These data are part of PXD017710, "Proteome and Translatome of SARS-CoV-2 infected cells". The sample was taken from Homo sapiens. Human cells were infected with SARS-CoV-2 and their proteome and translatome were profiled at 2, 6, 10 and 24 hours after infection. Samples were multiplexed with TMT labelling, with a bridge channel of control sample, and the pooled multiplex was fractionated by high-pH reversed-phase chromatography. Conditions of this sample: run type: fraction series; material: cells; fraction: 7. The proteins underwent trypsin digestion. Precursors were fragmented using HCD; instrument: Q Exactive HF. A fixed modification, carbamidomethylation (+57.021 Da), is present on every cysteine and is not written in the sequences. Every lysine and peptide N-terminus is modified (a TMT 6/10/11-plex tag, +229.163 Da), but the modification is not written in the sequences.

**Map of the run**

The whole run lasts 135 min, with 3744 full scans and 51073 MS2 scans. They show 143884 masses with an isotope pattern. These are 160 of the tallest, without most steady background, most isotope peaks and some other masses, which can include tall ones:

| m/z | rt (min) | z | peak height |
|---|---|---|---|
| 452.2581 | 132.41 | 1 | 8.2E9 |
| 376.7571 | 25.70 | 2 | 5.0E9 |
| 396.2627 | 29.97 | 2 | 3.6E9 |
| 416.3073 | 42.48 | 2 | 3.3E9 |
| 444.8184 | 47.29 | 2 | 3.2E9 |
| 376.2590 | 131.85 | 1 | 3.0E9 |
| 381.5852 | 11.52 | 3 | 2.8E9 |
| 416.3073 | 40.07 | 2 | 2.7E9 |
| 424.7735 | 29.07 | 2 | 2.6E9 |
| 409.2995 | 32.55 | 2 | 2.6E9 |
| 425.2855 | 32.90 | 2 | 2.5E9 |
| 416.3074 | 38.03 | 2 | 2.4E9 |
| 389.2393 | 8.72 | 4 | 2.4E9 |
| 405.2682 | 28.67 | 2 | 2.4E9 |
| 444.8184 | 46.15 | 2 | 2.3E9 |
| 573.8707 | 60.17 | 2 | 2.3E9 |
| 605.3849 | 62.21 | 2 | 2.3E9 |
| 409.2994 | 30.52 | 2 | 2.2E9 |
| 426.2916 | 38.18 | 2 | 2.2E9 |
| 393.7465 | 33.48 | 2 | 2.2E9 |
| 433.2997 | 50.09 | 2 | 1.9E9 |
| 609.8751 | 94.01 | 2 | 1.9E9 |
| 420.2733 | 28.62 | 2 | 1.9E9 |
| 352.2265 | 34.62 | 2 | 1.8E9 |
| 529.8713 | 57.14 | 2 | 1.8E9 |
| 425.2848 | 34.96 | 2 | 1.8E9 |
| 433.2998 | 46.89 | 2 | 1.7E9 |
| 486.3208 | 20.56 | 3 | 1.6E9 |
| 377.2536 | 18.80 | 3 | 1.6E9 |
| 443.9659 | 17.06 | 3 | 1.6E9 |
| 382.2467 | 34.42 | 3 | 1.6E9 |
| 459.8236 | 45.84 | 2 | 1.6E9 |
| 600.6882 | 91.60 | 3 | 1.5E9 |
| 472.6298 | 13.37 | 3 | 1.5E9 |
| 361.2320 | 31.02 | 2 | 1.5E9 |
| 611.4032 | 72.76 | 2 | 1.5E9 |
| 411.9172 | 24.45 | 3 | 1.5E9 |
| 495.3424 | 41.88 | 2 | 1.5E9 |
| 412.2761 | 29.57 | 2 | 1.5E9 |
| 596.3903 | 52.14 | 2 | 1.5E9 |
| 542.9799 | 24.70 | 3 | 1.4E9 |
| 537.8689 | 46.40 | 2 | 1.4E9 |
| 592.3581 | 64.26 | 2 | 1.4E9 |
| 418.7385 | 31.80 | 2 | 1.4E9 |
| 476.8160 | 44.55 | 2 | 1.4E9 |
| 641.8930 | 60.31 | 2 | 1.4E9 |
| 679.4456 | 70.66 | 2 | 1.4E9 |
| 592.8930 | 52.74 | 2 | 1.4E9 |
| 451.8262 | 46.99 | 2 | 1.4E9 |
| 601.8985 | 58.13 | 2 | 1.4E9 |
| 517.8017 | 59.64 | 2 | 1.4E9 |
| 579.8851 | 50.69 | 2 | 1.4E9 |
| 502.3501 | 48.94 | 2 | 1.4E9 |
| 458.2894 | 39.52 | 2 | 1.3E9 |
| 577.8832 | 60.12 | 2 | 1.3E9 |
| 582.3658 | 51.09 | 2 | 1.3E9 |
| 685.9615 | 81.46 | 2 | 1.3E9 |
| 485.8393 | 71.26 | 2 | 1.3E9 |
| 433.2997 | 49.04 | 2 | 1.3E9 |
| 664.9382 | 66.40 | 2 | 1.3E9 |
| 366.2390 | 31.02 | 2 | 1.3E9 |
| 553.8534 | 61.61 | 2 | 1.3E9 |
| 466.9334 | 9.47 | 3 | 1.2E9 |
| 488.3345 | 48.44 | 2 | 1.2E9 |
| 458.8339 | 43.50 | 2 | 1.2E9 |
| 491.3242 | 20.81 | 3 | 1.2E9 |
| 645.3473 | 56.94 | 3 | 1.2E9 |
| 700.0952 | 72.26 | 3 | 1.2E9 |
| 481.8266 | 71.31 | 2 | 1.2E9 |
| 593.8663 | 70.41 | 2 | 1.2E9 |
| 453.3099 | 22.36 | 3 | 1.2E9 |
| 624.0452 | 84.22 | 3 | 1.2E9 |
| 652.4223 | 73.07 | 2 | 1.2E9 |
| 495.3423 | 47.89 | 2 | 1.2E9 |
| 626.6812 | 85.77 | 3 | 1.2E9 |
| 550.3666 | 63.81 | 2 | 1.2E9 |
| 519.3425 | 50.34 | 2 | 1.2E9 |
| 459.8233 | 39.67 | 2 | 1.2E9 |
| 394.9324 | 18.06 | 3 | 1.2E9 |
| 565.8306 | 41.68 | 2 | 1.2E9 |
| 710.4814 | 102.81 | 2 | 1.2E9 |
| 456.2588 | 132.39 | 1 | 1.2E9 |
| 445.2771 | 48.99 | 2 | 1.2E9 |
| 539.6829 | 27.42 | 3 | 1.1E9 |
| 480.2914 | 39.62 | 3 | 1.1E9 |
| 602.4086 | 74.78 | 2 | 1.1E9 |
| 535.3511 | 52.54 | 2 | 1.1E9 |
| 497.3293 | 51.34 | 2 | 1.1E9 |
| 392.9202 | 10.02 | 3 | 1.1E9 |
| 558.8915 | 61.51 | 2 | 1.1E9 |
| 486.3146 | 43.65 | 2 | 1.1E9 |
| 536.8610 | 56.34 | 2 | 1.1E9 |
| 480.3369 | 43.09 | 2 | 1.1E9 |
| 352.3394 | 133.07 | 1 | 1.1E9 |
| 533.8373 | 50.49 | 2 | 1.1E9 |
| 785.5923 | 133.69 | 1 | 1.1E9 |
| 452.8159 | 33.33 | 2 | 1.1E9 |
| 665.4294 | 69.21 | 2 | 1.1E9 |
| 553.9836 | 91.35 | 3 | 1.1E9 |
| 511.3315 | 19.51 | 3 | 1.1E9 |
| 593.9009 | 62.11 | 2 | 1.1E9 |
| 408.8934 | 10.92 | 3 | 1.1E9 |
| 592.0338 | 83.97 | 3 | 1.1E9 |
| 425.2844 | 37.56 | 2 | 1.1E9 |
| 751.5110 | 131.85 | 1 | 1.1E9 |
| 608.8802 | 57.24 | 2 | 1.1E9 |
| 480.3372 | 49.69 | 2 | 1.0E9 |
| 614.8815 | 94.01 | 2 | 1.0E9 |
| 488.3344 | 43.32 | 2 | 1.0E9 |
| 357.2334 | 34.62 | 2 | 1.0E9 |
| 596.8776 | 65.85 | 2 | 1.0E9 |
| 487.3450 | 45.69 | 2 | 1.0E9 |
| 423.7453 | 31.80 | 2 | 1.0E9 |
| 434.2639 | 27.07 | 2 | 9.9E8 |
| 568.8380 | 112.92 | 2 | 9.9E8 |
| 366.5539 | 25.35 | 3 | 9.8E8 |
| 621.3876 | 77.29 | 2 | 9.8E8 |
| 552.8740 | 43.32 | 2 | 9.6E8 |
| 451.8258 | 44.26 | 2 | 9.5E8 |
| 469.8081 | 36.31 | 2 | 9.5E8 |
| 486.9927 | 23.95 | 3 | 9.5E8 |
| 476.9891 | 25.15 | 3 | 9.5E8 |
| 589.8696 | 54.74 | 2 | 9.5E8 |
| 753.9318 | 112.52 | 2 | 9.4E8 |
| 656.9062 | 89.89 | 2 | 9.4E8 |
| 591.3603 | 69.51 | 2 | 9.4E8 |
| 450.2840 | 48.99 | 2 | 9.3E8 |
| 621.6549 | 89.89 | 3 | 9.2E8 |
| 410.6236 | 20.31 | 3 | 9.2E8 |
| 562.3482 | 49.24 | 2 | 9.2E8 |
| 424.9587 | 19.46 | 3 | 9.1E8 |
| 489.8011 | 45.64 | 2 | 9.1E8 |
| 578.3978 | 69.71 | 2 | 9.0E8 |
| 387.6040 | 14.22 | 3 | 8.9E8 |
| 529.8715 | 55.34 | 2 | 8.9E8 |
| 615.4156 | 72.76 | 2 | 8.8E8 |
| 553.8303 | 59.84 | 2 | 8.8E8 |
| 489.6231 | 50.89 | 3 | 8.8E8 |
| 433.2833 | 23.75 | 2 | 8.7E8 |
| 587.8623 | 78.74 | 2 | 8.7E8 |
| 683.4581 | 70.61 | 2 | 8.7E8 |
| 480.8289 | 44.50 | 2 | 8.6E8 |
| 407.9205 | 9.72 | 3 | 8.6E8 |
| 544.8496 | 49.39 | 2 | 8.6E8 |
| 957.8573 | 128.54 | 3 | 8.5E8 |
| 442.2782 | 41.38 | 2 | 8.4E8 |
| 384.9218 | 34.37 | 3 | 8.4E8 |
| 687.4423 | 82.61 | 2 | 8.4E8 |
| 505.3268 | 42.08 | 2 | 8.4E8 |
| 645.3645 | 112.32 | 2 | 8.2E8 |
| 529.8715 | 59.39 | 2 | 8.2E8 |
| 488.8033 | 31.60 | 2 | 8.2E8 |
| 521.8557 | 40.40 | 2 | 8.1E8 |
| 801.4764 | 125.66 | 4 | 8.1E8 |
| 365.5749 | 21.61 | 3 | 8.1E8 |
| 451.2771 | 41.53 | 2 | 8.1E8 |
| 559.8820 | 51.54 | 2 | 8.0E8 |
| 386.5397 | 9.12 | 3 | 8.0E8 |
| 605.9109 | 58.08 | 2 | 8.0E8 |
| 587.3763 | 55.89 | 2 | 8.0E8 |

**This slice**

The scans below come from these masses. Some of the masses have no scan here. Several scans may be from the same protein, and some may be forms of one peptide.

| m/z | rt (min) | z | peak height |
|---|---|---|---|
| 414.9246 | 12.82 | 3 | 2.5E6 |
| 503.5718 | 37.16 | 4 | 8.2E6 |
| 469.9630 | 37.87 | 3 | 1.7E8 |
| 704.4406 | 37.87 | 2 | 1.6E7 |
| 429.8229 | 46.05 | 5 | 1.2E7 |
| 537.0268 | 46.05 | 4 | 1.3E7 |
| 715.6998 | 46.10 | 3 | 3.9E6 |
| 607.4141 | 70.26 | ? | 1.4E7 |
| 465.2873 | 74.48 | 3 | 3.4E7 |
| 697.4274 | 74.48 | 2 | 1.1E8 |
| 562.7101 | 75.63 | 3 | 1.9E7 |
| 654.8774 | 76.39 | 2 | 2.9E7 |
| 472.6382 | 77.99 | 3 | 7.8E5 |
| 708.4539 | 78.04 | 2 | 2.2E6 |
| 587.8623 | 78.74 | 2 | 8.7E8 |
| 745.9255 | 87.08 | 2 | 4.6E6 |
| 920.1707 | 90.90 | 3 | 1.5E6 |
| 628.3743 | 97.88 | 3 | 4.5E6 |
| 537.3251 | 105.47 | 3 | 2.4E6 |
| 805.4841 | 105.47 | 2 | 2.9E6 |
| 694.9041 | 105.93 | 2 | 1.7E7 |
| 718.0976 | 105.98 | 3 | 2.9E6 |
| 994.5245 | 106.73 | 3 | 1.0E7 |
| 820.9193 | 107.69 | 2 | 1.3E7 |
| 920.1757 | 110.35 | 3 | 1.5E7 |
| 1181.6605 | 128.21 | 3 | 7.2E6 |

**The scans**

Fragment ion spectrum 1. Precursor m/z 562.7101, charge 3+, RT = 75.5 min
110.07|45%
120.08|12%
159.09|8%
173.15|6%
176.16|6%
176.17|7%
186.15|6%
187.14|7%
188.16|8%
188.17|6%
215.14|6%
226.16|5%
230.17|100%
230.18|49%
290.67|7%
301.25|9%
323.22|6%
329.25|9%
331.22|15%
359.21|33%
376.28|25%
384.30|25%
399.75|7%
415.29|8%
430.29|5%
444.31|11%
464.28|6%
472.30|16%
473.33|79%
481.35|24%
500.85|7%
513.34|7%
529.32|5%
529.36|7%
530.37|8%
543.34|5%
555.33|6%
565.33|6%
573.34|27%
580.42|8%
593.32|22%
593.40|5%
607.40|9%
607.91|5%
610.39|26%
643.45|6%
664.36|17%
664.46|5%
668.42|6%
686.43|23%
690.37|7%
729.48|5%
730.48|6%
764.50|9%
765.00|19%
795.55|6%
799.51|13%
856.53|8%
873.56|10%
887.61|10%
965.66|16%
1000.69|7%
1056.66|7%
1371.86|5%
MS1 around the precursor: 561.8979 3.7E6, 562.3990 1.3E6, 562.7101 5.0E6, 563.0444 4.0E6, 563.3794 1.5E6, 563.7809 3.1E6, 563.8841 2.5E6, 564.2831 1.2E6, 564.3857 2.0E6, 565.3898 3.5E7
Plausible peptides:
#1 ELTLLGKPK - almost certain
From: Transcription factor A, mitochondrial (TFAM, Q00059)
Ion assignments: 230.17 cleaved tag, 473.33 y2, 359.21 b1, 573.34 b3, 376.28 y1, 686.43 b4, 472.30 b2, 331.22 a1, 799.51 b5, 444.31 y4(2+), 887.61 y4, 607.40 b7(2+), 856.53 b6, 1000.69 y5, 500.85 y5(2+), 668.42 b4-H2O, 555.33 b3-H2O, 664.46 y8(2+), 607.91 y7(2+)

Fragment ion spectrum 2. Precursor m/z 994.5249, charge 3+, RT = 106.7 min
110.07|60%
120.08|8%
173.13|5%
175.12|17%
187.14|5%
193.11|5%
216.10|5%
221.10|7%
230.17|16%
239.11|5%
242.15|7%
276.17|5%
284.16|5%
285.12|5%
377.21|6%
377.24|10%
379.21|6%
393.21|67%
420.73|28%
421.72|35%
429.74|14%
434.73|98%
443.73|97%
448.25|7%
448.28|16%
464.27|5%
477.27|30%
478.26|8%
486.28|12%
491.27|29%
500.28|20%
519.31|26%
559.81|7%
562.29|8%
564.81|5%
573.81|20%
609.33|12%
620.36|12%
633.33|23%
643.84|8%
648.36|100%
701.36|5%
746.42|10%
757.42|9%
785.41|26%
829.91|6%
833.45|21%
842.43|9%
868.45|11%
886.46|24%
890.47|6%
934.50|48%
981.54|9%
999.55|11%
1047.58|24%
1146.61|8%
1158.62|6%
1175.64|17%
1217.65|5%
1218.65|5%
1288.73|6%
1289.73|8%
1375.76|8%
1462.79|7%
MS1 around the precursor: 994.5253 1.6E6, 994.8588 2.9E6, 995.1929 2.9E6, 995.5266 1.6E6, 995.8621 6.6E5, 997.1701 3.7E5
Plausible peptides:
#1 FAAEHTIFASNTSSLQITSIANATTR - almost certain
From: Hydroxyacyl-coenzyme A dehydrogenase, mitochondrial (HADH, Q16836)
Ion assignments: 648.36 b4, 434.73 b6-H2O(2+), 443.73 b6(2+), 393.21 b5(2+), 110.07 H immonium, 934.50 y9, 491.27 b7-H2O(2+), 519.31 b3, 785.41 b5, 886.46 b6, 1047.58 y10, 633.33 y6, 833.45 y8, 573.81 b8(2+), 500.28 b7(2+), 1175.64 y11, 175.12 y1, 448.28 b2, 230.17 cleaved tag, 609.33 b9(2+), 620.36 a4, 999.55 b7, 868.45 b6-H2O, 377.24 b1, 746.42 y7, 981.54 b7-H2O, 757.42 a5, 562.29 y5, 643.84 b10-H2O(2+), 1375.76 y13, 1146.61 b8, 120.08 F immonium, 1289.73 y12 13C, 448.25 y4, 1462.79 y14, 221.10 int(HT-H2O), 242.15 int(LQ), 1158.62 y11-NH3, 1288.73 y12, 377.21 y3, 239.11 int(HT), 564.81 b8-H2O(2+), 216.10 int(NT), 276.17 y2, 1218.65 b9 13C, 1217.65 b9

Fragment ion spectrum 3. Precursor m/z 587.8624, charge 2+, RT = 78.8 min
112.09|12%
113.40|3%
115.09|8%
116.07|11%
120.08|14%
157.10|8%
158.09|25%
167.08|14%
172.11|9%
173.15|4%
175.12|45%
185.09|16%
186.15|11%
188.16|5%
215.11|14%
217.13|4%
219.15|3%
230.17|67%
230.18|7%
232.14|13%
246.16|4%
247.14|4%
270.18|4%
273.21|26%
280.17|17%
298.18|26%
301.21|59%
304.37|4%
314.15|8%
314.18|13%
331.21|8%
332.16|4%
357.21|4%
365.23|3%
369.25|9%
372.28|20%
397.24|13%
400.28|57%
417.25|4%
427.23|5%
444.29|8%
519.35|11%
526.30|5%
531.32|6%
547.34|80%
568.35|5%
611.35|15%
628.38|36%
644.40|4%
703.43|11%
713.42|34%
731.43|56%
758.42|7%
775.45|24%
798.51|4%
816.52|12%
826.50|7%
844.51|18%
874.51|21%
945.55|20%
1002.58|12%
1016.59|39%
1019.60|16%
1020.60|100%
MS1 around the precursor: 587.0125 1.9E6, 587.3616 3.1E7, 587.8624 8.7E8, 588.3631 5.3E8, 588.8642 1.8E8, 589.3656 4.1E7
Plausible peptides:
#1 LMGSILGVR - less likely
From: Thyroid receptor-interacting protein 11 (TRIP11, Q15643), if the peptide is right
Ion assignments: 230.17 cleaved tag, 731.43 b5, 175.12 y1, 713.42 b5-H2O, 158.09 y1-NH3, 844.51 b6, 314.18 y3-NH3, 112.09 R-NH3 immonium, 816.52 a6, 703.43 a5, 331.21 y3, 444.29 y4, 826.50 b6-H2O, 531.32 b3, 644.40 y6

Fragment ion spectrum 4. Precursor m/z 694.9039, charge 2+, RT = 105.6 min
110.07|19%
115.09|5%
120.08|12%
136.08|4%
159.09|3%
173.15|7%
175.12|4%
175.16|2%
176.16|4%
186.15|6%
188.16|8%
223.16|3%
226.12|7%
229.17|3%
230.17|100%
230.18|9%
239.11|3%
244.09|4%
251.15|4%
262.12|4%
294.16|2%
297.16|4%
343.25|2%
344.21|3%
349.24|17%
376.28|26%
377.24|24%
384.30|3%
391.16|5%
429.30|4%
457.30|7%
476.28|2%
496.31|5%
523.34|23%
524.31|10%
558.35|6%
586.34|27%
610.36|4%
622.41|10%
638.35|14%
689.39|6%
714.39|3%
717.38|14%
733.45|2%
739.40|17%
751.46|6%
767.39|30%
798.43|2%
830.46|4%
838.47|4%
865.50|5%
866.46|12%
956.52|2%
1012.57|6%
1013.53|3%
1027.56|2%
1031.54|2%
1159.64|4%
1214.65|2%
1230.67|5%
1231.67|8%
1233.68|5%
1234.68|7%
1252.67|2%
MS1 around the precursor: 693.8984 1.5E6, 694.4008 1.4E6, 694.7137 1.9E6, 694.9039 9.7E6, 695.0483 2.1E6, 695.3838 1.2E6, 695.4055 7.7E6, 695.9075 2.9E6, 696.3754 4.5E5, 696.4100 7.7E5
Plausible peptides:
#1 FFNEVFK - almost certain
From: Carnitine O-palmitoyltransferase 2, mitochondrial (CPT2, P23786)
Ion assignments: 230.17 cleaved tag, 767.39 b4, 376.28 y1, 377.24 b1, 523.34 y2, 349.24 a1, 739.40 a4, 638.35 b3, 120.08 F immonium, 866.46 b5, 524.31 b2, 622.41 y3, 751.46 y4, 1012.57 y6, 865.50 y5, 496.31 a2, 391.16 int(FNE), 610.36 a3, 838.47 a5, 1013.53 b6, 733.45 y4-H2O

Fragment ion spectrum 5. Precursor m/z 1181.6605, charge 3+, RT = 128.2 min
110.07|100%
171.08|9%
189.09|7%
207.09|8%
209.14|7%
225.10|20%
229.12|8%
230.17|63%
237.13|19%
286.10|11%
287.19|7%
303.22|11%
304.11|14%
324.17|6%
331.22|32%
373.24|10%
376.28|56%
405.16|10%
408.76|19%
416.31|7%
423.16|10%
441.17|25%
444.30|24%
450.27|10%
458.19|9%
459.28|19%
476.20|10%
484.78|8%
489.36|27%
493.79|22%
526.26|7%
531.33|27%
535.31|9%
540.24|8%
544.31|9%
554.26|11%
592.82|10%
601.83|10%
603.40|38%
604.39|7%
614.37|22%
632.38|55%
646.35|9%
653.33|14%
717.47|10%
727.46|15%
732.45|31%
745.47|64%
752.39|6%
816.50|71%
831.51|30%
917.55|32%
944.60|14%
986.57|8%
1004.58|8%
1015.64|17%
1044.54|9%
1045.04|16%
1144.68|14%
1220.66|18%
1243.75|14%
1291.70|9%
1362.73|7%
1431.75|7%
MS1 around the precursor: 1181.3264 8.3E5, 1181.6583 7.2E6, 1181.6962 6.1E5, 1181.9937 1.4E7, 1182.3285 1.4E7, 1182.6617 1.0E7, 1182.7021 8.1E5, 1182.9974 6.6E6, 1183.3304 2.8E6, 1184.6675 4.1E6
Plausible peptides:
#1 TLSTIATSTDAASVVHSTDLVVEAIVENLK - almost certain
From: Hydroxyacyl-coenzyme A dehydrogenase, mitochondrial (HADH, Q16836)
Ion assignments: 110.07 H immonium, 816.50 b6, 745.47 b5, 230.17 cleaved tag, 376.28 y1, 632.38 b4, 603.40 y3, 917.55 b7, 331.22 b1, 732.45 y4, 831.51 y5, 531.33 b3, 489.36 y2, 441.17 int(HSTD), 444.30 b2, 614.37 b4-H2O, 225.10 int(HS), 237.13 int(VH), 1220.66 b10, 1015.64 y7, 1045.04 b19(2+) 13C, 727.46 b5-H2O, 1144.68 y8, 304.11 int(STD), 944.60 y6, 1243.75 y9, 303.22 a1, 286.10 int(STD-H2O), 717.47 a5, 405.16 int(TSTD), 171.08 int(ST-H2O), 1044.54 b19(2+), 1291.70 b11, 207.09 int(HS-H2O), 229.12 int(DL), 986.57 b8-H2O, 1004.58 b8, 1362.73 b12, 1431.75 b13-H2O, 189.09 int(ST), 416.31 a2, 209.14 int(VH-CO), 604.39 a4, 324.17 int(VHS)

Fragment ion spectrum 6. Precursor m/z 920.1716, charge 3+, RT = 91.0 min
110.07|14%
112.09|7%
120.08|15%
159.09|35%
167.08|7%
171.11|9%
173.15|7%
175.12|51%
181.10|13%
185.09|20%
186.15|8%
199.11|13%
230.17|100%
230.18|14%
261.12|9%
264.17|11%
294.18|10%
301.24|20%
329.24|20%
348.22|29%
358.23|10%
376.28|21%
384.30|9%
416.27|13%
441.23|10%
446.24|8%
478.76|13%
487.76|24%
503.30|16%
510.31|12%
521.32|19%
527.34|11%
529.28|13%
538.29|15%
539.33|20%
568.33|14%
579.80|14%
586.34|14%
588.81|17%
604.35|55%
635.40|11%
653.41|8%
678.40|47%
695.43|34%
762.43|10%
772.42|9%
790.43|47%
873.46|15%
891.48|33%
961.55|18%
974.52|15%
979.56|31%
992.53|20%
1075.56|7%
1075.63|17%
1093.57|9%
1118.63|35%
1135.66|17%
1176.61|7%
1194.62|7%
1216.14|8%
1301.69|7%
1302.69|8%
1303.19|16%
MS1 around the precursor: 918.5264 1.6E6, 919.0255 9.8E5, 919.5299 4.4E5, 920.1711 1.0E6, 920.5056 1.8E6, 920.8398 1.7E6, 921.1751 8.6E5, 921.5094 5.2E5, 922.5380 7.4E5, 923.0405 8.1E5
Plausible peptides:
#1 VSSTWTTTTSATGLPTLEPAPVRR - almost certain
From: cGMP-inhibited 3',5'-cyclic phosphodiesterase 3A (PDE3A, Q14432)
Ion assignments: 230.17 cleaved tag, 604.35 b4, 175.12 y1, 678.40 y6-NH3, 790.43 b5, 1118.63 y10-NH3, 159.09 W immonium, 695.43 y6, 891.48 b6, 348.22 y6(2+), 329.24 b1, 992.53 b7, 301.24 a1, 521.32 int(PAPVR), 1135.66 y10, 503.30 b3, 538.29 int(PTLEP), 974.52 b7-H2O, 873.46 b6-H2O, 586.34 b4-H2O, 568.33 y10(2+), 416.27 b2, 199.11 int(PT), 181.10 int(PT-H2O), 510.31 y4-NH3, 527.34 y4, 264.17 y4(2+), 762.43 a5, 441.23 int(PTLE), 1093.57 b8, 772.42 b5-H2O, 171.11 int(GL), 1075.56 b8-H2O, 1176.61 b9-H2O, 1194.62 b9, 112.09 R-NH3 immonium

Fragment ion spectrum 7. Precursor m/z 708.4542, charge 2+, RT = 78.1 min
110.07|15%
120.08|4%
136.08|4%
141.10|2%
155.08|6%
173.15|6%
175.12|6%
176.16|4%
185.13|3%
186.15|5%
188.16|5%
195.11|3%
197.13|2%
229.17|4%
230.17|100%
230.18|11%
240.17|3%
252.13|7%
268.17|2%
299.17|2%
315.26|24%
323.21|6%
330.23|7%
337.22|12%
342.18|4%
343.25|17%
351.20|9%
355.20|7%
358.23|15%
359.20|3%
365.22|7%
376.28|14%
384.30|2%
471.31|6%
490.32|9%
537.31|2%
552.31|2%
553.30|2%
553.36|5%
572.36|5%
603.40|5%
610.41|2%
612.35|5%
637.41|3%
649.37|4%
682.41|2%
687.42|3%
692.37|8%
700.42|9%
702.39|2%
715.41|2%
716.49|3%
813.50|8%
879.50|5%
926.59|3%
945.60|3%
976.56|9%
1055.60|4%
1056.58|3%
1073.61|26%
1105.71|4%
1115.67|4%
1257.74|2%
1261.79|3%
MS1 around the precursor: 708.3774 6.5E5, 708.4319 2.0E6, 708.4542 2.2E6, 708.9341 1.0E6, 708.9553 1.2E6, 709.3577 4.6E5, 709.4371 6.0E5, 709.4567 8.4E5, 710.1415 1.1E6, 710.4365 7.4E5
Plausible peptides:
#1 QLTQLINK - almost certain
From: Thyroid receptor-interacting protein 11 (TRIP11, Q15643)
Ion assignments: 230.17 cleaved tag, 358.23 b1, 376.28 y1, 700.42 b4, 490.32 y2, 813.50 b5, 330.23 a1, 471.31 b2, 603.40 y3, 572.36 b3, 716.49 y4, 926.59 b6, 945.60 y6, 682.41 b4-H2O

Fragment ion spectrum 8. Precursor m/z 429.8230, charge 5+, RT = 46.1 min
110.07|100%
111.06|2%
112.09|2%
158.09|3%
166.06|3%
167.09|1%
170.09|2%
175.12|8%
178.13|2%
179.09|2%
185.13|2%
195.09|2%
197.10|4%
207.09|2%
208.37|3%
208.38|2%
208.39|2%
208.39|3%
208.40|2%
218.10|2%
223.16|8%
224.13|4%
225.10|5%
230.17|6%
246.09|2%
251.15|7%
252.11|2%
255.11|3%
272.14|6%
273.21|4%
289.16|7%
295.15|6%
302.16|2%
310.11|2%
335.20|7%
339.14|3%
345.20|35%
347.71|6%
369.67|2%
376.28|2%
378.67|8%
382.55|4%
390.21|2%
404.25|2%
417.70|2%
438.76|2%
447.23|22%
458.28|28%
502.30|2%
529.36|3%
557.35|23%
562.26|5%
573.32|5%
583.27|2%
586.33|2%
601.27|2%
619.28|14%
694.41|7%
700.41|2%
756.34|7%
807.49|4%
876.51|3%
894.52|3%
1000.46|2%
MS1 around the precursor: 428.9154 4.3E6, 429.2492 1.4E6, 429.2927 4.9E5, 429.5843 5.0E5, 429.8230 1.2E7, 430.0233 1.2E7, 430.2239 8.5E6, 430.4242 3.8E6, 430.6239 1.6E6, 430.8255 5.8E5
Plausible peptides:
#1 DLVHLSHNMLHGDGTNR - almost certain
From: Carnitine O-palmitoyltransferase 2, mitochondrial (CPT2, P23786)
Ion assignments: 110.07 H immonium, 345.20 b1, 458.28 b2, 557.35 b3, 447.23 y4, 619.28 y6, 175.12 y1, 223.16 int(HL-CO), 378.67 y7(2+), 251.15 int(HL), 756.34 y7, 289.16 y2, 694.41 b4, 347.71 b4(2+), 272.14 y2-NH3, 230.17 cleaved tag, 225.10 int(SH), 573.32 b8(2+), 562.26 y5, 197.10 int(SH-CO), 382.55 b8(3+), 807.49 b5, 529.36 a3, 158.09 y1-NH3, 339.14 int(SHN), 876.51 b6-H2O, 894.52 b6, 195.09 int(HG), 252.11 int(HN), 218.10 int(NM-CO), 601.27 y6-H2O, 112.09 R-NH3 immonium, 390.21 y3, 438.76 b6-H2O(2+), 404.25 b5(2+), 310.11 int(HGD), 246.09 int(NM), 369.67 y7-H2O(2+), 1000.46 y9, 207.09 int(SH-H2O), 167.09 int(HG-CO)

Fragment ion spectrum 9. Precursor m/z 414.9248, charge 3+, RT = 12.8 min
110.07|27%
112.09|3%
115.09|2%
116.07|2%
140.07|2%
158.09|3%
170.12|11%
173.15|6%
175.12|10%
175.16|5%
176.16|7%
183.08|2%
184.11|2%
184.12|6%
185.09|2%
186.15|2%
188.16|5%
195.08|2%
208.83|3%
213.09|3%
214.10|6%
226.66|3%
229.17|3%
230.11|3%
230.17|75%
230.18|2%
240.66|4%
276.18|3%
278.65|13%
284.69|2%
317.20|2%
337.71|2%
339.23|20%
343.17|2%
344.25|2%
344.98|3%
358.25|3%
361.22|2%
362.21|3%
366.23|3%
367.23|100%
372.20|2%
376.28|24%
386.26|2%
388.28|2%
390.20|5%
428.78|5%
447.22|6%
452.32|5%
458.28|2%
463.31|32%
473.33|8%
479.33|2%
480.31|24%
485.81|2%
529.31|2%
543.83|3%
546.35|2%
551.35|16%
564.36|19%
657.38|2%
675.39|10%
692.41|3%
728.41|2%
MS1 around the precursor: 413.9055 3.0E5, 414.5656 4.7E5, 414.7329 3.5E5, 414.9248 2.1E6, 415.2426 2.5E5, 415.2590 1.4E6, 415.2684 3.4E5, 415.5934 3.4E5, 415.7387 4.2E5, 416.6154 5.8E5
Plausible peptides:
#1 HIAQTSK - almost certain
From: Thyroid receptor-interacting protein 11 (TRIP11, Q15643)
Ion assignments: 367.23 b1, 230.17 cleaved tag, 463.31 y2, 110.07 H immonium, 376.28 y1, 480.31 b2, 339.23 a1, 564.36 y3, 551.35 b3, 675.39 y4-NH3, 184.12 b1(2+), 452.32 a2, 240.66 b2(2+), 230.11 int(QT), 692.41 y4, 276.18 b3(2+), 337.71 y4-H2O(2+), 546.35 y3-H2O

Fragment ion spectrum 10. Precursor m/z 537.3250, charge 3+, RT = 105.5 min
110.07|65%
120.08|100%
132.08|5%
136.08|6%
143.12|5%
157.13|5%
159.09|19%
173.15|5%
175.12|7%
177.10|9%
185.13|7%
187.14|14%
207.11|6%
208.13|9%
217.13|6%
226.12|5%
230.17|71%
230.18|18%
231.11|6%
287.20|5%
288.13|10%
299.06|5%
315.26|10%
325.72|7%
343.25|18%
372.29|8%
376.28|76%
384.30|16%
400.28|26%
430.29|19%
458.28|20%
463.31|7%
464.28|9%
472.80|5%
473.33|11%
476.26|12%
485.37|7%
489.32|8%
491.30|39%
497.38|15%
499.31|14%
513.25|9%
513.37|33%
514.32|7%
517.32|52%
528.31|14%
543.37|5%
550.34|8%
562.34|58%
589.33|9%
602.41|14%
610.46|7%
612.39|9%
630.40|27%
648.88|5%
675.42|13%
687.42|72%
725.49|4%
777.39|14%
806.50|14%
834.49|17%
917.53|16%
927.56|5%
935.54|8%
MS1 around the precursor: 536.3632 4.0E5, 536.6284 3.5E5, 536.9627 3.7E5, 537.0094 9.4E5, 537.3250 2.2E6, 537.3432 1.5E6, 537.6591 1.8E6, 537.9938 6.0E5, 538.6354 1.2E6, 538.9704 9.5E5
Plausible peptides:
#1 ISSIGFTLADK - almost certain
From: Complex I intermediate-associated protein 30, mitochondrial (NDUFAF1, Q9Y375)
Ion assignments: 120.08 F immonium, 376.28 y1, 687.42 b5, 230.17 cleaved tag, 562.34 y3, 517.32 b3, 491.30 y2, 630.40 b4, 430.29 b2, 343.25 b1, 834.49 b6, 917.53 b7-H2O, 602.41 a4, 806.50 a6, 499.31 b3-H2O, 675.42 y4, 315.26 a1, 612.39 b4-H2O, 489.32 a3, 935.54 b7, 185.13 int(LA), 157.13 int(LA-CO)

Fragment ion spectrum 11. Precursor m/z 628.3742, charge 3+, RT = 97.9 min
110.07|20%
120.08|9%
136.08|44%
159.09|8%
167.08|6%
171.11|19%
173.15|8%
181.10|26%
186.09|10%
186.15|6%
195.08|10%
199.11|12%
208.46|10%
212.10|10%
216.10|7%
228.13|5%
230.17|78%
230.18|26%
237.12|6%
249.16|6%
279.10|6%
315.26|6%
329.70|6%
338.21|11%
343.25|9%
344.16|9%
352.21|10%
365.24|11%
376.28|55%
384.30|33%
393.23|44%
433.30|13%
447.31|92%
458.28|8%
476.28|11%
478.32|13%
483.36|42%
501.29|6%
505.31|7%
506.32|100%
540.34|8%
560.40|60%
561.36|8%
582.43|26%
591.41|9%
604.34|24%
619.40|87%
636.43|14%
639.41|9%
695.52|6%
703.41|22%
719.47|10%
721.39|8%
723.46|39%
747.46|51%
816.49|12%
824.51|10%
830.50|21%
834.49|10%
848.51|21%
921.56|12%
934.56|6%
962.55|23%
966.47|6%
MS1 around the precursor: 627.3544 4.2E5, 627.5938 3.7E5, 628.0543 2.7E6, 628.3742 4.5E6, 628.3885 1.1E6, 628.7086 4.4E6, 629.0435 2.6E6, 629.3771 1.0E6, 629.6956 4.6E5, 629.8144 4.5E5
Plausible peptides: unknown

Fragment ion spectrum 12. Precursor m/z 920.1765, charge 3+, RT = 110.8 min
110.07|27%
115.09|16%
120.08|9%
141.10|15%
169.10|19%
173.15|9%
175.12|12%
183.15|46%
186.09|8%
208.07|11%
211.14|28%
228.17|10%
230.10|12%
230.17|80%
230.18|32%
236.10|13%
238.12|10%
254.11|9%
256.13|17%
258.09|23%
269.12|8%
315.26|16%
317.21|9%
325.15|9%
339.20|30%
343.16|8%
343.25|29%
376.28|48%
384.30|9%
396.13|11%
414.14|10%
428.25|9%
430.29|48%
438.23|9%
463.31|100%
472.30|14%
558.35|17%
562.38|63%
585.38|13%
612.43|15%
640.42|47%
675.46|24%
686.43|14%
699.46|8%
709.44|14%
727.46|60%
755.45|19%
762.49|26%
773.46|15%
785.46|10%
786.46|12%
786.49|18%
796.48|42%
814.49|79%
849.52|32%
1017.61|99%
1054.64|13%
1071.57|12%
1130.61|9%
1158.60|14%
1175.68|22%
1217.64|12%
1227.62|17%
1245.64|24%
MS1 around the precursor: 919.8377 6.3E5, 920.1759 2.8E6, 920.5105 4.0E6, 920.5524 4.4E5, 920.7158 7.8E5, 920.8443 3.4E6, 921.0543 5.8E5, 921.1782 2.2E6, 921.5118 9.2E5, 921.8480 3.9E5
Plausible peptides:
#1 ISPLSSPCSSPLQGTPASSLVSK - almost certain
From: cGMP-inhibited 3',5'-cyclic phosphodiesterase 3A (PDE3A, Q14432)
Ion assignments: 463.31 y2, 1017.61 y8, 230.17 cleaved tag, 814.49 b6, 562.38 y3, 727.46 b5, 376.28 y1, 430.29 b2, 640.42 b4, 183.15 int(PL-CO), 796.48 b6-H2O, 849.52 y6, 339.20 int(PLQ), 343.25 b1, 211.14 int(PL), 762.49 y5, 1245.64 b10, 675.46 y4, 258.09 int(PC), 1175.68 y10, 169.10 int(PA), 786.49 a6, 256.13 int(GTP), 1227.62 b10-H2O, 315.26 a1, 612.43 a4, 141.10 int(PA-CO), 1158.60 b9, 709.44 b5-H2O, 1071.57 b8, 230.10 int(PC-CO), 1217.64 a10, 238.12 int(GTP-H2O), 1130.61 a9, 343.16 int(PASS), 699.46 a5, 186.09 int(QG)

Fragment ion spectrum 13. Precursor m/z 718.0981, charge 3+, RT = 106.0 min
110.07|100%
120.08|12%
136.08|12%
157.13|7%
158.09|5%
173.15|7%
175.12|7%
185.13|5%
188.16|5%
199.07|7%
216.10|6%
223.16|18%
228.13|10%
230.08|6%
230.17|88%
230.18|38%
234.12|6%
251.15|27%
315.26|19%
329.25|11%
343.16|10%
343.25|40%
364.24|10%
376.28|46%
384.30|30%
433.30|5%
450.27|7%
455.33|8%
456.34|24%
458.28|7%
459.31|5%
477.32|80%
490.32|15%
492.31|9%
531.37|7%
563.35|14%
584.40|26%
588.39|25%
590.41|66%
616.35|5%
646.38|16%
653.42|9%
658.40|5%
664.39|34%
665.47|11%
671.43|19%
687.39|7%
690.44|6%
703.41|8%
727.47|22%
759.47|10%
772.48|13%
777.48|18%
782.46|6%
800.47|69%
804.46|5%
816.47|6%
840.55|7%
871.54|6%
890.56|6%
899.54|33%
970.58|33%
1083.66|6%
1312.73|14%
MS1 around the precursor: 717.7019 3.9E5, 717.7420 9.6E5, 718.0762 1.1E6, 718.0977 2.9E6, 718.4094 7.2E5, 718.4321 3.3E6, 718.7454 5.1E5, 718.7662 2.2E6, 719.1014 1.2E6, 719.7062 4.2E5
Plausible peptides:
#1 LIQSEVALNDLHLTK - almost certain
From: Thyroid receptor-interacting protein 11 (TRIP11, Q15643)
Ion assignments: 110.07 H immonium, 230.17 cleaved tag, 477.32 y2, 800.47 b5, 590.41 y3, 376.28 y1, 343.25 b1, 970.58 b7, 899.54 b6, 251.15 int(LH), 584.40 b3, 456.34 b2, 727.47 y4, 315.26 a1, 671.43 b4, 223.16 int(LH-CO), 1312.73 b10, 772.48 a5, 364.24 y4(2+), 343.16 int(LND), 228.13 int(LN), 653.42 b4-H2O, 157.13 int(AL-CO), 840.55 y5, 1083.66 b8, 216.10 int(QS), 782.46 b5-H2O, 871.54 a6, 230.08 int(ND), 185.13 int(AL), 459.31 y2-H2O

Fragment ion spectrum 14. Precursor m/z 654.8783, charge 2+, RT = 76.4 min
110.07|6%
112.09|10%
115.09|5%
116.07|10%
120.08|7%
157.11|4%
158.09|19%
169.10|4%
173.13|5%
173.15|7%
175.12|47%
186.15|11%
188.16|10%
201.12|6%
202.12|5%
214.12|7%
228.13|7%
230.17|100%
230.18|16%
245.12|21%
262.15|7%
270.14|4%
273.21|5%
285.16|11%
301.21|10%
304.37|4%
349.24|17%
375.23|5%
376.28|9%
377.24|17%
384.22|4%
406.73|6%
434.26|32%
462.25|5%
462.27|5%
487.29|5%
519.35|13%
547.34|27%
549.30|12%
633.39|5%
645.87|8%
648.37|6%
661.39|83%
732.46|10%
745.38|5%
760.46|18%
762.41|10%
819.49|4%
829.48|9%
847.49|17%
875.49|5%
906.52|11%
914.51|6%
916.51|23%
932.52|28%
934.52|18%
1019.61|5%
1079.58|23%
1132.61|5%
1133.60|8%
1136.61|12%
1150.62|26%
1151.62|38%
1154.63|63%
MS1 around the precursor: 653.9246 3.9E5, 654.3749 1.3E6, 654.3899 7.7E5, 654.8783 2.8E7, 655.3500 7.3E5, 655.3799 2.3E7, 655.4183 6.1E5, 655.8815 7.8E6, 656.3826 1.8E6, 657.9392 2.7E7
Plausible peptides:
#1 FGLNVSSISR - almost certain
From: SAP domain-containing ribonucleoprotein (SARNP, P82979)
Ion assignments: 230.17 cleaved tag, 661.39 b4, 175.12 y1, 434.26 b2, 932.52 y9, 547.34 b3, 916.51 b7-H2O, 245.12 y2-NH3, 158.09 y1-NH3, 934.52 b7, 760.46 b5, 377.24 b1, 847.49 b6, 349.24 a1, 519.35 a3, 549.30 y5, 906.52 a7, 285.16 int(GLN), 762.41 y7, 112.09 R-NH3 immonium, 732.46 a5, 829.48 b6-H2O, 645.87 precursor-H2O(2+), 214.12 int(NV), 120.08 F immonium, 262.15 y2, 228.13 int(LN), 648.37 y6, 914.51 y9-H2O, 201.12 int(SI), 745.38 y7-NH3, 875.49 y8, 173.13 int(SI-CO), 462.27 y4, 375.23 y3, 633.39 a4, 384.22 int(GLNV), 819.49 a6, 157.11 y1-H2O

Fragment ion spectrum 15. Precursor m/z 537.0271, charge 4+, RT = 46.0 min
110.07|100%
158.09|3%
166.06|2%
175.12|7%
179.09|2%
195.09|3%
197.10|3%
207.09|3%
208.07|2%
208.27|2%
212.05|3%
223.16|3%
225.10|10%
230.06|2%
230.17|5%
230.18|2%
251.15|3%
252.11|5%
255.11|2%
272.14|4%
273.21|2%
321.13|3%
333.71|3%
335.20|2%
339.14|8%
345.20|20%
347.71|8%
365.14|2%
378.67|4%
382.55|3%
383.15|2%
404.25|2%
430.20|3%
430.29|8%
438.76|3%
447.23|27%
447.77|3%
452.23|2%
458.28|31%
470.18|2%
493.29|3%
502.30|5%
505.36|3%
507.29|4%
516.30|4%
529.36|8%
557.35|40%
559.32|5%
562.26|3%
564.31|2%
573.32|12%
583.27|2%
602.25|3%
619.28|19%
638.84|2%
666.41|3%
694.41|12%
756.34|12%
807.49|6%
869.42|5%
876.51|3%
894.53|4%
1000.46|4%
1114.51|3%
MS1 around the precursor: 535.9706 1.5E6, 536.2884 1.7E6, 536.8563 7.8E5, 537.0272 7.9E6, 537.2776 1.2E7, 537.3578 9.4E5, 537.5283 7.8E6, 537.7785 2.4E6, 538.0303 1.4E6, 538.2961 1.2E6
Same neutral mass as scan 8, at another charge and at about the same time. Shared peaks include scan 8's b8(3+), y1, y4, y5, y6, y7, y7(2+) and y9.
Plausible peptides:
#1 DLVHLSHNMLHGDGTNR - almost certain
From: Carnitine O-palmitoyltransferase 2, mitochondrial (CPT2, P23786)
Ion assignments: 110.07 H immonium, 557.35 b3, 458.28 b2, 447.23 y4, 345.20 b1, 619.28 y6, 756.34 y7, 694.41 b4, 573.32 b8(2+), 225.10 int(SH), 347.71 b4(2+), 430.29 a2, 339.14 int(SHN), 529.36 a3, 175.12 y1, 807.49 b5, 252.11 int(HN), 230.17 cleaved tag, 869.42 y8, 894.53 b6, 378.67 y7(2+), 272.14 y2-NH3, 516.30 b7(2+), 1000.46 y9, 507.29 b7-H2O(2+), 562.26 y5, 207.09 int(SH-H2O), 382.55 b8(3+), 251.15 int(HL), 197.10 int(SH-CO), 876.51 b6-H2O, 447.77 b6(2+), 666.41 a4, 195.09 int(HG), 1114.51 y10, 602.25 y6-NH3, 223.16 int(HL-CO), 158.09 y1-NH3, 430.20 y4-NH3, 321.13 int(SHN-H2O), 438.76 b6-H2O(2+), 564.31 b8-H2O(2+), 638.84 b9(2+), 470.18 int(SHNM), 452.23 int(LSHN), 404.25 b5(2+), 383.15 int(HNM)

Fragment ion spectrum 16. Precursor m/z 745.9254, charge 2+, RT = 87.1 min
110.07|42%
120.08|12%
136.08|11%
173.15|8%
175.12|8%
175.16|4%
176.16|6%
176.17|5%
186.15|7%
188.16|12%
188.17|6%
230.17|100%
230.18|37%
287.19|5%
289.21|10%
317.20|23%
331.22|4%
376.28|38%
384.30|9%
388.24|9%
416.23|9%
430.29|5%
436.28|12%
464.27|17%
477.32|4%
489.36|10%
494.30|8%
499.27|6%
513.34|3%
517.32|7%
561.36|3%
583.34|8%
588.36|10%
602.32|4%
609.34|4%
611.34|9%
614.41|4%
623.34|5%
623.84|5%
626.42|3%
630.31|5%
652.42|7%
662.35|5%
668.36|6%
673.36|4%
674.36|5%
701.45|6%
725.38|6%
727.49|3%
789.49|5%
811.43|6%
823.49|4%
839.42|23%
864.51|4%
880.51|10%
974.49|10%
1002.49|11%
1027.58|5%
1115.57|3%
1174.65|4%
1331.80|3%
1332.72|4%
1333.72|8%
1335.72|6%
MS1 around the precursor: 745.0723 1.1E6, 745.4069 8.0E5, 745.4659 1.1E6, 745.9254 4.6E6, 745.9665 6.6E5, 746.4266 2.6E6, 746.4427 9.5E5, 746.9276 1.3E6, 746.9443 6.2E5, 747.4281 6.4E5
Plausible peptides:
#1 SFFGGNYIK - almost certain
From: Cocaine esterase (CES2, O00748)
Ion assignments: 230.17 cleaved tag, 376.28 y1, 839.42 b6, 317.20 b1, 464.27 b2, 436.28 a2, 120.08 F immonium, 1002.49 b7, 136.08 Y immonium, 289.21 a1, 489.36 y2, 974.49 a7, 880.51 y6, 611.34 b3, 583.34 a3, 652.42 y3, 725.38 b5, 668.36 b4, 811.43 a6, 1027.58 y7, 823.49 y5, 1174.65 y8, 1115.57 b8

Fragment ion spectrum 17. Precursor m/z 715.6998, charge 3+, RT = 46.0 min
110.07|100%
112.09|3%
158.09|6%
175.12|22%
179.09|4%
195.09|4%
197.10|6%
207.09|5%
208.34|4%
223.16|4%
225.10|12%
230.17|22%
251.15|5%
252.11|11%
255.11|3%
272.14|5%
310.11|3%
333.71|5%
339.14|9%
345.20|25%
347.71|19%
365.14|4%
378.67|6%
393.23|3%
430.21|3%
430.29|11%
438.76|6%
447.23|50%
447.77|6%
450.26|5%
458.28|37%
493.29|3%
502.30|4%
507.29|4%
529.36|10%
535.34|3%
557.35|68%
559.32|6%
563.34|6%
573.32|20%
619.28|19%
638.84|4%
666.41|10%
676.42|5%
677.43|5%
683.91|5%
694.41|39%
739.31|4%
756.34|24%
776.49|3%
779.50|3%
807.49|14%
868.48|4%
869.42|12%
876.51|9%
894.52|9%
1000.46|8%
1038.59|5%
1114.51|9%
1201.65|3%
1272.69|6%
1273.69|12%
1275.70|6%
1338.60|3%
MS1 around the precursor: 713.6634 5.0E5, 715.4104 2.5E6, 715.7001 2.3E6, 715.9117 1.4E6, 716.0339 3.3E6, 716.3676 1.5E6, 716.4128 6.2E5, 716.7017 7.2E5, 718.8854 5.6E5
Same neutral mass as scan 8, at another charge and at about the same time. The peaks in common include that scan's b6, b8(2+), y1, y4, y6, y7, y7(2+) and y9.
Plausible peptides:
#1 DLVHLSHNMLHGDGTNR - almost certain
From: Carnitine O-palmitoyltransferase 2, mitochondrial (CPT2, P23786)
Ion assignments: 110.07 H immonium, 557.35 b3, 447.23 y4, 694.41 b4, 458.28 b2, 345.20 b1, 756.34 y7, 230.17 cleaved tag, 175.12 y1, 573.32 b8(2+), 347.71 b4(2+), 619.28 y6, 807.49 b5, 225.10 int(SH), 869.42 y8, 430.29 a2, 252.11 int(HN), 666.41 a4, 529.36 a3, 894.52 b6, 876.51 b6-H2O, 1114.51 y10, 339.14 int(SHN), 1000.46 y9, 378.67 y7(2+), 447.77 b6(2+), 197.10 int(SH-CO), 158.09 y1-NH3, 438.76 b6-H2O(2+), 251.15 int(HL), 272.14 y2-NH3, 207.09 int(SH-H2O), 195.09 int(HG), 638.84 b9(2+), 507.29 b7-H2O(2+), 739.31 y7-NH3, 223.16 int(HL-CO), 430.21 y4-NH3, 1338.60 y12, 779.50 a5, 112.09 R-NH3 immonium, 310.11 int(HGD)

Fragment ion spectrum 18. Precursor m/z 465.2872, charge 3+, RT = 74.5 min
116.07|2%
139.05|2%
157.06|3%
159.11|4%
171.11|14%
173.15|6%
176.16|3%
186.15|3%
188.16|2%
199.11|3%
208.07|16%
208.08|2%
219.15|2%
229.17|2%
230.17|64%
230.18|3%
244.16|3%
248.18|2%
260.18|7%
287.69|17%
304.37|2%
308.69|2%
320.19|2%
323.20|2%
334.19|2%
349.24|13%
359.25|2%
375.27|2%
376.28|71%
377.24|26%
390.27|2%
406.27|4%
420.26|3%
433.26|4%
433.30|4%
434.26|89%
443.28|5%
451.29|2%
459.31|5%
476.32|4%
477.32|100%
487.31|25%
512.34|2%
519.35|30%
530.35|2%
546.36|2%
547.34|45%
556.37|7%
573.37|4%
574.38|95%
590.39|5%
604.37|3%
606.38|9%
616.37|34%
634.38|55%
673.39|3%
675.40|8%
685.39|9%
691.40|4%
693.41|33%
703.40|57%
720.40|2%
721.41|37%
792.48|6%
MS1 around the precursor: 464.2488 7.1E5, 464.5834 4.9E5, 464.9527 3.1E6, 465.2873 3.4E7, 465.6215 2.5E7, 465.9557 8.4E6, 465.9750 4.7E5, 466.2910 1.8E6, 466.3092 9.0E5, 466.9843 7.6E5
Plausible peptides:
#1 FGISSVPTK - almost certain
From: SAP domain-containing ribonucleoprotein (SARNP, P82979)
Ion assignments: 477.32 y2, 574.38 y3, 434.26 b2, 376.28 y1, 230.17 cleaved tag, 703.40 b5-H2O, 634.38 b4, 547.34 b3, 721.41 b5, 616.37 b4-H2O, 693.41 a5, 519.35 a3, 377.24 b1, 287.69 y3(2+), 171.11 int(GI), 349.24 a1, 606.38 a4, 556.37 y3-H2O, 459.31 y2-H2O, 406.27 a2, 199.11 int(PT), 359.25 y1-NH3

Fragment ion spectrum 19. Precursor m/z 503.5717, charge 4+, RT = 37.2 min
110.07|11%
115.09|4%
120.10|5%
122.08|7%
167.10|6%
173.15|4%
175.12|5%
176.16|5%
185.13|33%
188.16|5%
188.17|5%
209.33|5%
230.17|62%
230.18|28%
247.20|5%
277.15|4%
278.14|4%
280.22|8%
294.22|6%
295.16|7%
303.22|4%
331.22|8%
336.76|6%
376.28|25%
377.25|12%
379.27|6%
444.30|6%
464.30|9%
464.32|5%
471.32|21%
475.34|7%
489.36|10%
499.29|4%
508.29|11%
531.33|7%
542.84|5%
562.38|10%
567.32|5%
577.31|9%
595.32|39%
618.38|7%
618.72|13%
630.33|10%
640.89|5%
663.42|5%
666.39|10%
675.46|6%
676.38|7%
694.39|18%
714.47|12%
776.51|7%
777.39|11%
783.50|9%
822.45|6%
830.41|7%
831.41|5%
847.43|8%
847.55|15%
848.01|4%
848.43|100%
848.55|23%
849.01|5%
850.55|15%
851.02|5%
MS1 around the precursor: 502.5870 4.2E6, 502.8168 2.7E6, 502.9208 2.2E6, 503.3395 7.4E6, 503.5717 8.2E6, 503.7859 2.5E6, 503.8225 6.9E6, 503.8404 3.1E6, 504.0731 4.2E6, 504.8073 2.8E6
Plausible peptides:
#1 KLGPTEGRPQLK - highly likely
From: Small ribosomal subunit protein uS12m (MRPS12, O15235)
Ion assignments: 230.17 cleaved tag, 376.28 y1, 714.47 y4, 489.36 y2, 464.30 y6(2+), 294.22 b1(2+), 379.27 b3(2+), 640.89 b8-NH3(2+), 542.84 b6(2+)

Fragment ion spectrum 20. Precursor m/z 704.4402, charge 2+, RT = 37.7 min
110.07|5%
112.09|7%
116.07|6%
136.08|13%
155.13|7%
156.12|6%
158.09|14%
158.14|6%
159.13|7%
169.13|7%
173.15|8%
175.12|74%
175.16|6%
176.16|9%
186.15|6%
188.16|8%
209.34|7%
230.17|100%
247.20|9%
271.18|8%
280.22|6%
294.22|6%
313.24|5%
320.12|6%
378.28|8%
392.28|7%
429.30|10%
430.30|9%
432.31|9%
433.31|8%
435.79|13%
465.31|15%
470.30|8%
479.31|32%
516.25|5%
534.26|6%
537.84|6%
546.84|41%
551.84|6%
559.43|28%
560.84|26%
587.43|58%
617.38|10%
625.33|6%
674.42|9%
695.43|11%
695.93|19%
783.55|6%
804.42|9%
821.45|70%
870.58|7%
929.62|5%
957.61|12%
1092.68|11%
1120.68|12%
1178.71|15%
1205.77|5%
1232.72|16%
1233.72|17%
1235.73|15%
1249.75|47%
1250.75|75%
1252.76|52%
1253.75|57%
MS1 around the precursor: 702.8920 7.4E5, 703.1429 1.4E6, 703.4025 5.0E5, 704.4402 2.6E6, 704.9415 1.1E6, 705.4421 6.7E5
Plausible peptides:
#1 KPVSSYLR - almost certain
From: Transcription factor A, mitochondrial (TFAM, Q00059)
Ion assignments: 230.17 cleaved tag, 175.12 y1, 821.45 y7, 587.43 b1, 479.31 b5(2+), 559.43 a1, 560.84 b6(2+), 695.93 precursor-NH3(2+), 158.09 y1-NH3, 136.08 Y immonium, 435.79 b4(2+), 957.61 b5, 1120.68 b6, 1092.68 a6, 695.43 precursor-H2O(2+), 617.38 b7(2+), 804.42 y7-NH3, 271.18 y2-NH3, 470.30 b5-H2O(2+), 112.09 R-NH3 immonium, 870.58 b4, 551.84 b6-H2O(2+), 625.33 y5, 783.55 b3, 534.26 int(PVSSY), 929.62 a5

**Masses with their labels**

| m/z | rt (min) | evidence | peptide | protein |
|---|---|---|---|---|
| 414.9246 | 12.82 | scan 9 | HIAQTSK | TRIP11 |
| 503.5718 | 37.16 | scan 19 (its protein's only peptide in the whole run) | KLGPTEGRPQLK | MRPS12 (rests on one peptide) |
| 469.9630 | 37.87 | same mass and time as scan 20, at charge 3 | KPVSSYLR | TFAM |
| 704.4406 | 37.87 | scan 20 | KPVSSYLR | TFAM |
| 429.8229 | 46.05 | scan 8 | DLVHLSHNMLHGDGTNR | CPT2 |
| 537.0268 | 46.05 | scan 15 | DLVHLSHNMLHGDGTNR | CPT2 |
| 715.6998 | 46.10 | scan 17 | DLVHLSHNMLHGDGTNR | CPT2 |
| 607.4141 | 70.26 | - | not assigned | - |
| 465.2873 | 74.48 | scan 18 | FGISSVPTK | SARNP |
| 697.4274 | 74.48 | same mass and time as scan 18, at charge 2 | FGISSVPTK | SARNP |
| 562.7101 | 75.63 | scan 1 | ELTLLGKPK | TFAM |
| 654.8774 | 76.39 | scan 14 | FGLNVSSISR | SARNP |
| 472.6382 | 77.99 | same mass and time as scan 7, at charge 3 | QLTQLINK | TRIP11 |
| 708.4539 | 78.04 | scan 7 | QLTQLINK | TRIP11 |
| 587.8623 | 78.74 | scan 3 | LMGSILGVR (only a guess) | TRIP11, if the peptide is right |
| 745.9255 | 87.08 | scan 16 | SFFGGNYIK | CES2 |
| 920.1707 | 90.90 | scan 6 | VSSTWTTTTSATGLPTLEPAPVRR | PDE3A |
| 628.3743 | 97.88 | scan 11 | not assigned | - |
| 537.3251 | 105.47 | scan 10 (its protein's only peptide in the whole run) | ISSIGFTLADK | NDUFAF1 (rests on one peptide) |
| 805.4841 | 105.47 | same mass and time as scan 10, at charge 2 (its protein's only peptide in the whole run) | ISSIGFTLADK | NDUFAF1 (rests on one peptide) |
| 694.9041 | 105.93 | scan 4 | FFNEVFK | CPT2 |
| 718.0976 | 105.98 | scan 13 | LIQSEVALNDLHLTK | TRIP11 |
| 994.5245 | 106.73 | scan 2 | FAAEHTIFASNTSSLQITSIANATTR | HADH |
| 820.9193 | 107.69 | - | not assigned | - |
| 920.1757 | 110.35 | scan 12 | ISPLSSPCSSPLQGTPASSLVSK | PDE3A |
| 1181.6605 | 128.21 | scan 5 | TLSTIATSTDAASVVHSTDLVVEAIVENLK | HADH |

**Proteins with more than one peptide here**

- Scans 1 and 20: 2 peptides of Transcription factor A, mitochondrial (TFAM, Q00059). These scans cover residues 52-59 and 148-156 of its 246 residues.
- Scans 2 and 5: 2 peptides of Hydroxyacyl-coenzyme A dehydrogenase, mitochondrial (HADH, Q16836). These scans cover residues 96-125 and 137-162 of its 314 residues.
- Scans 4, 8, 15 and 17: 2 peptides of Carnitine O-palmitoyltransferase 2, mitochondrial (CPT2, P23786). These scans cover residues 334-350 and 383-389 of its 658 residues.
- Scans 6 and 12: 2 peptides of cGMP-inhibited 3',5'-cyclic phosphodiesterase 3A (PDE3A, Q14432). These scans cover residues 437-460 and 519-541 of its 1141 residues.
- Scans 7, 9 and 13: 3 peptides of Thyroid receptor-interacting protein 11 (TRIP11, Q15643). These scans cover residues 193-199, 564-578 and 805-812 of its 1979 residues. Scan 3 may belong here too.
- Scans 14 and 18: 2 peptides of SAP domain-containing ribonucleoprotein (SARNP, P82979). These scans cover residues 127-135 and 157-166 of its 210 residues.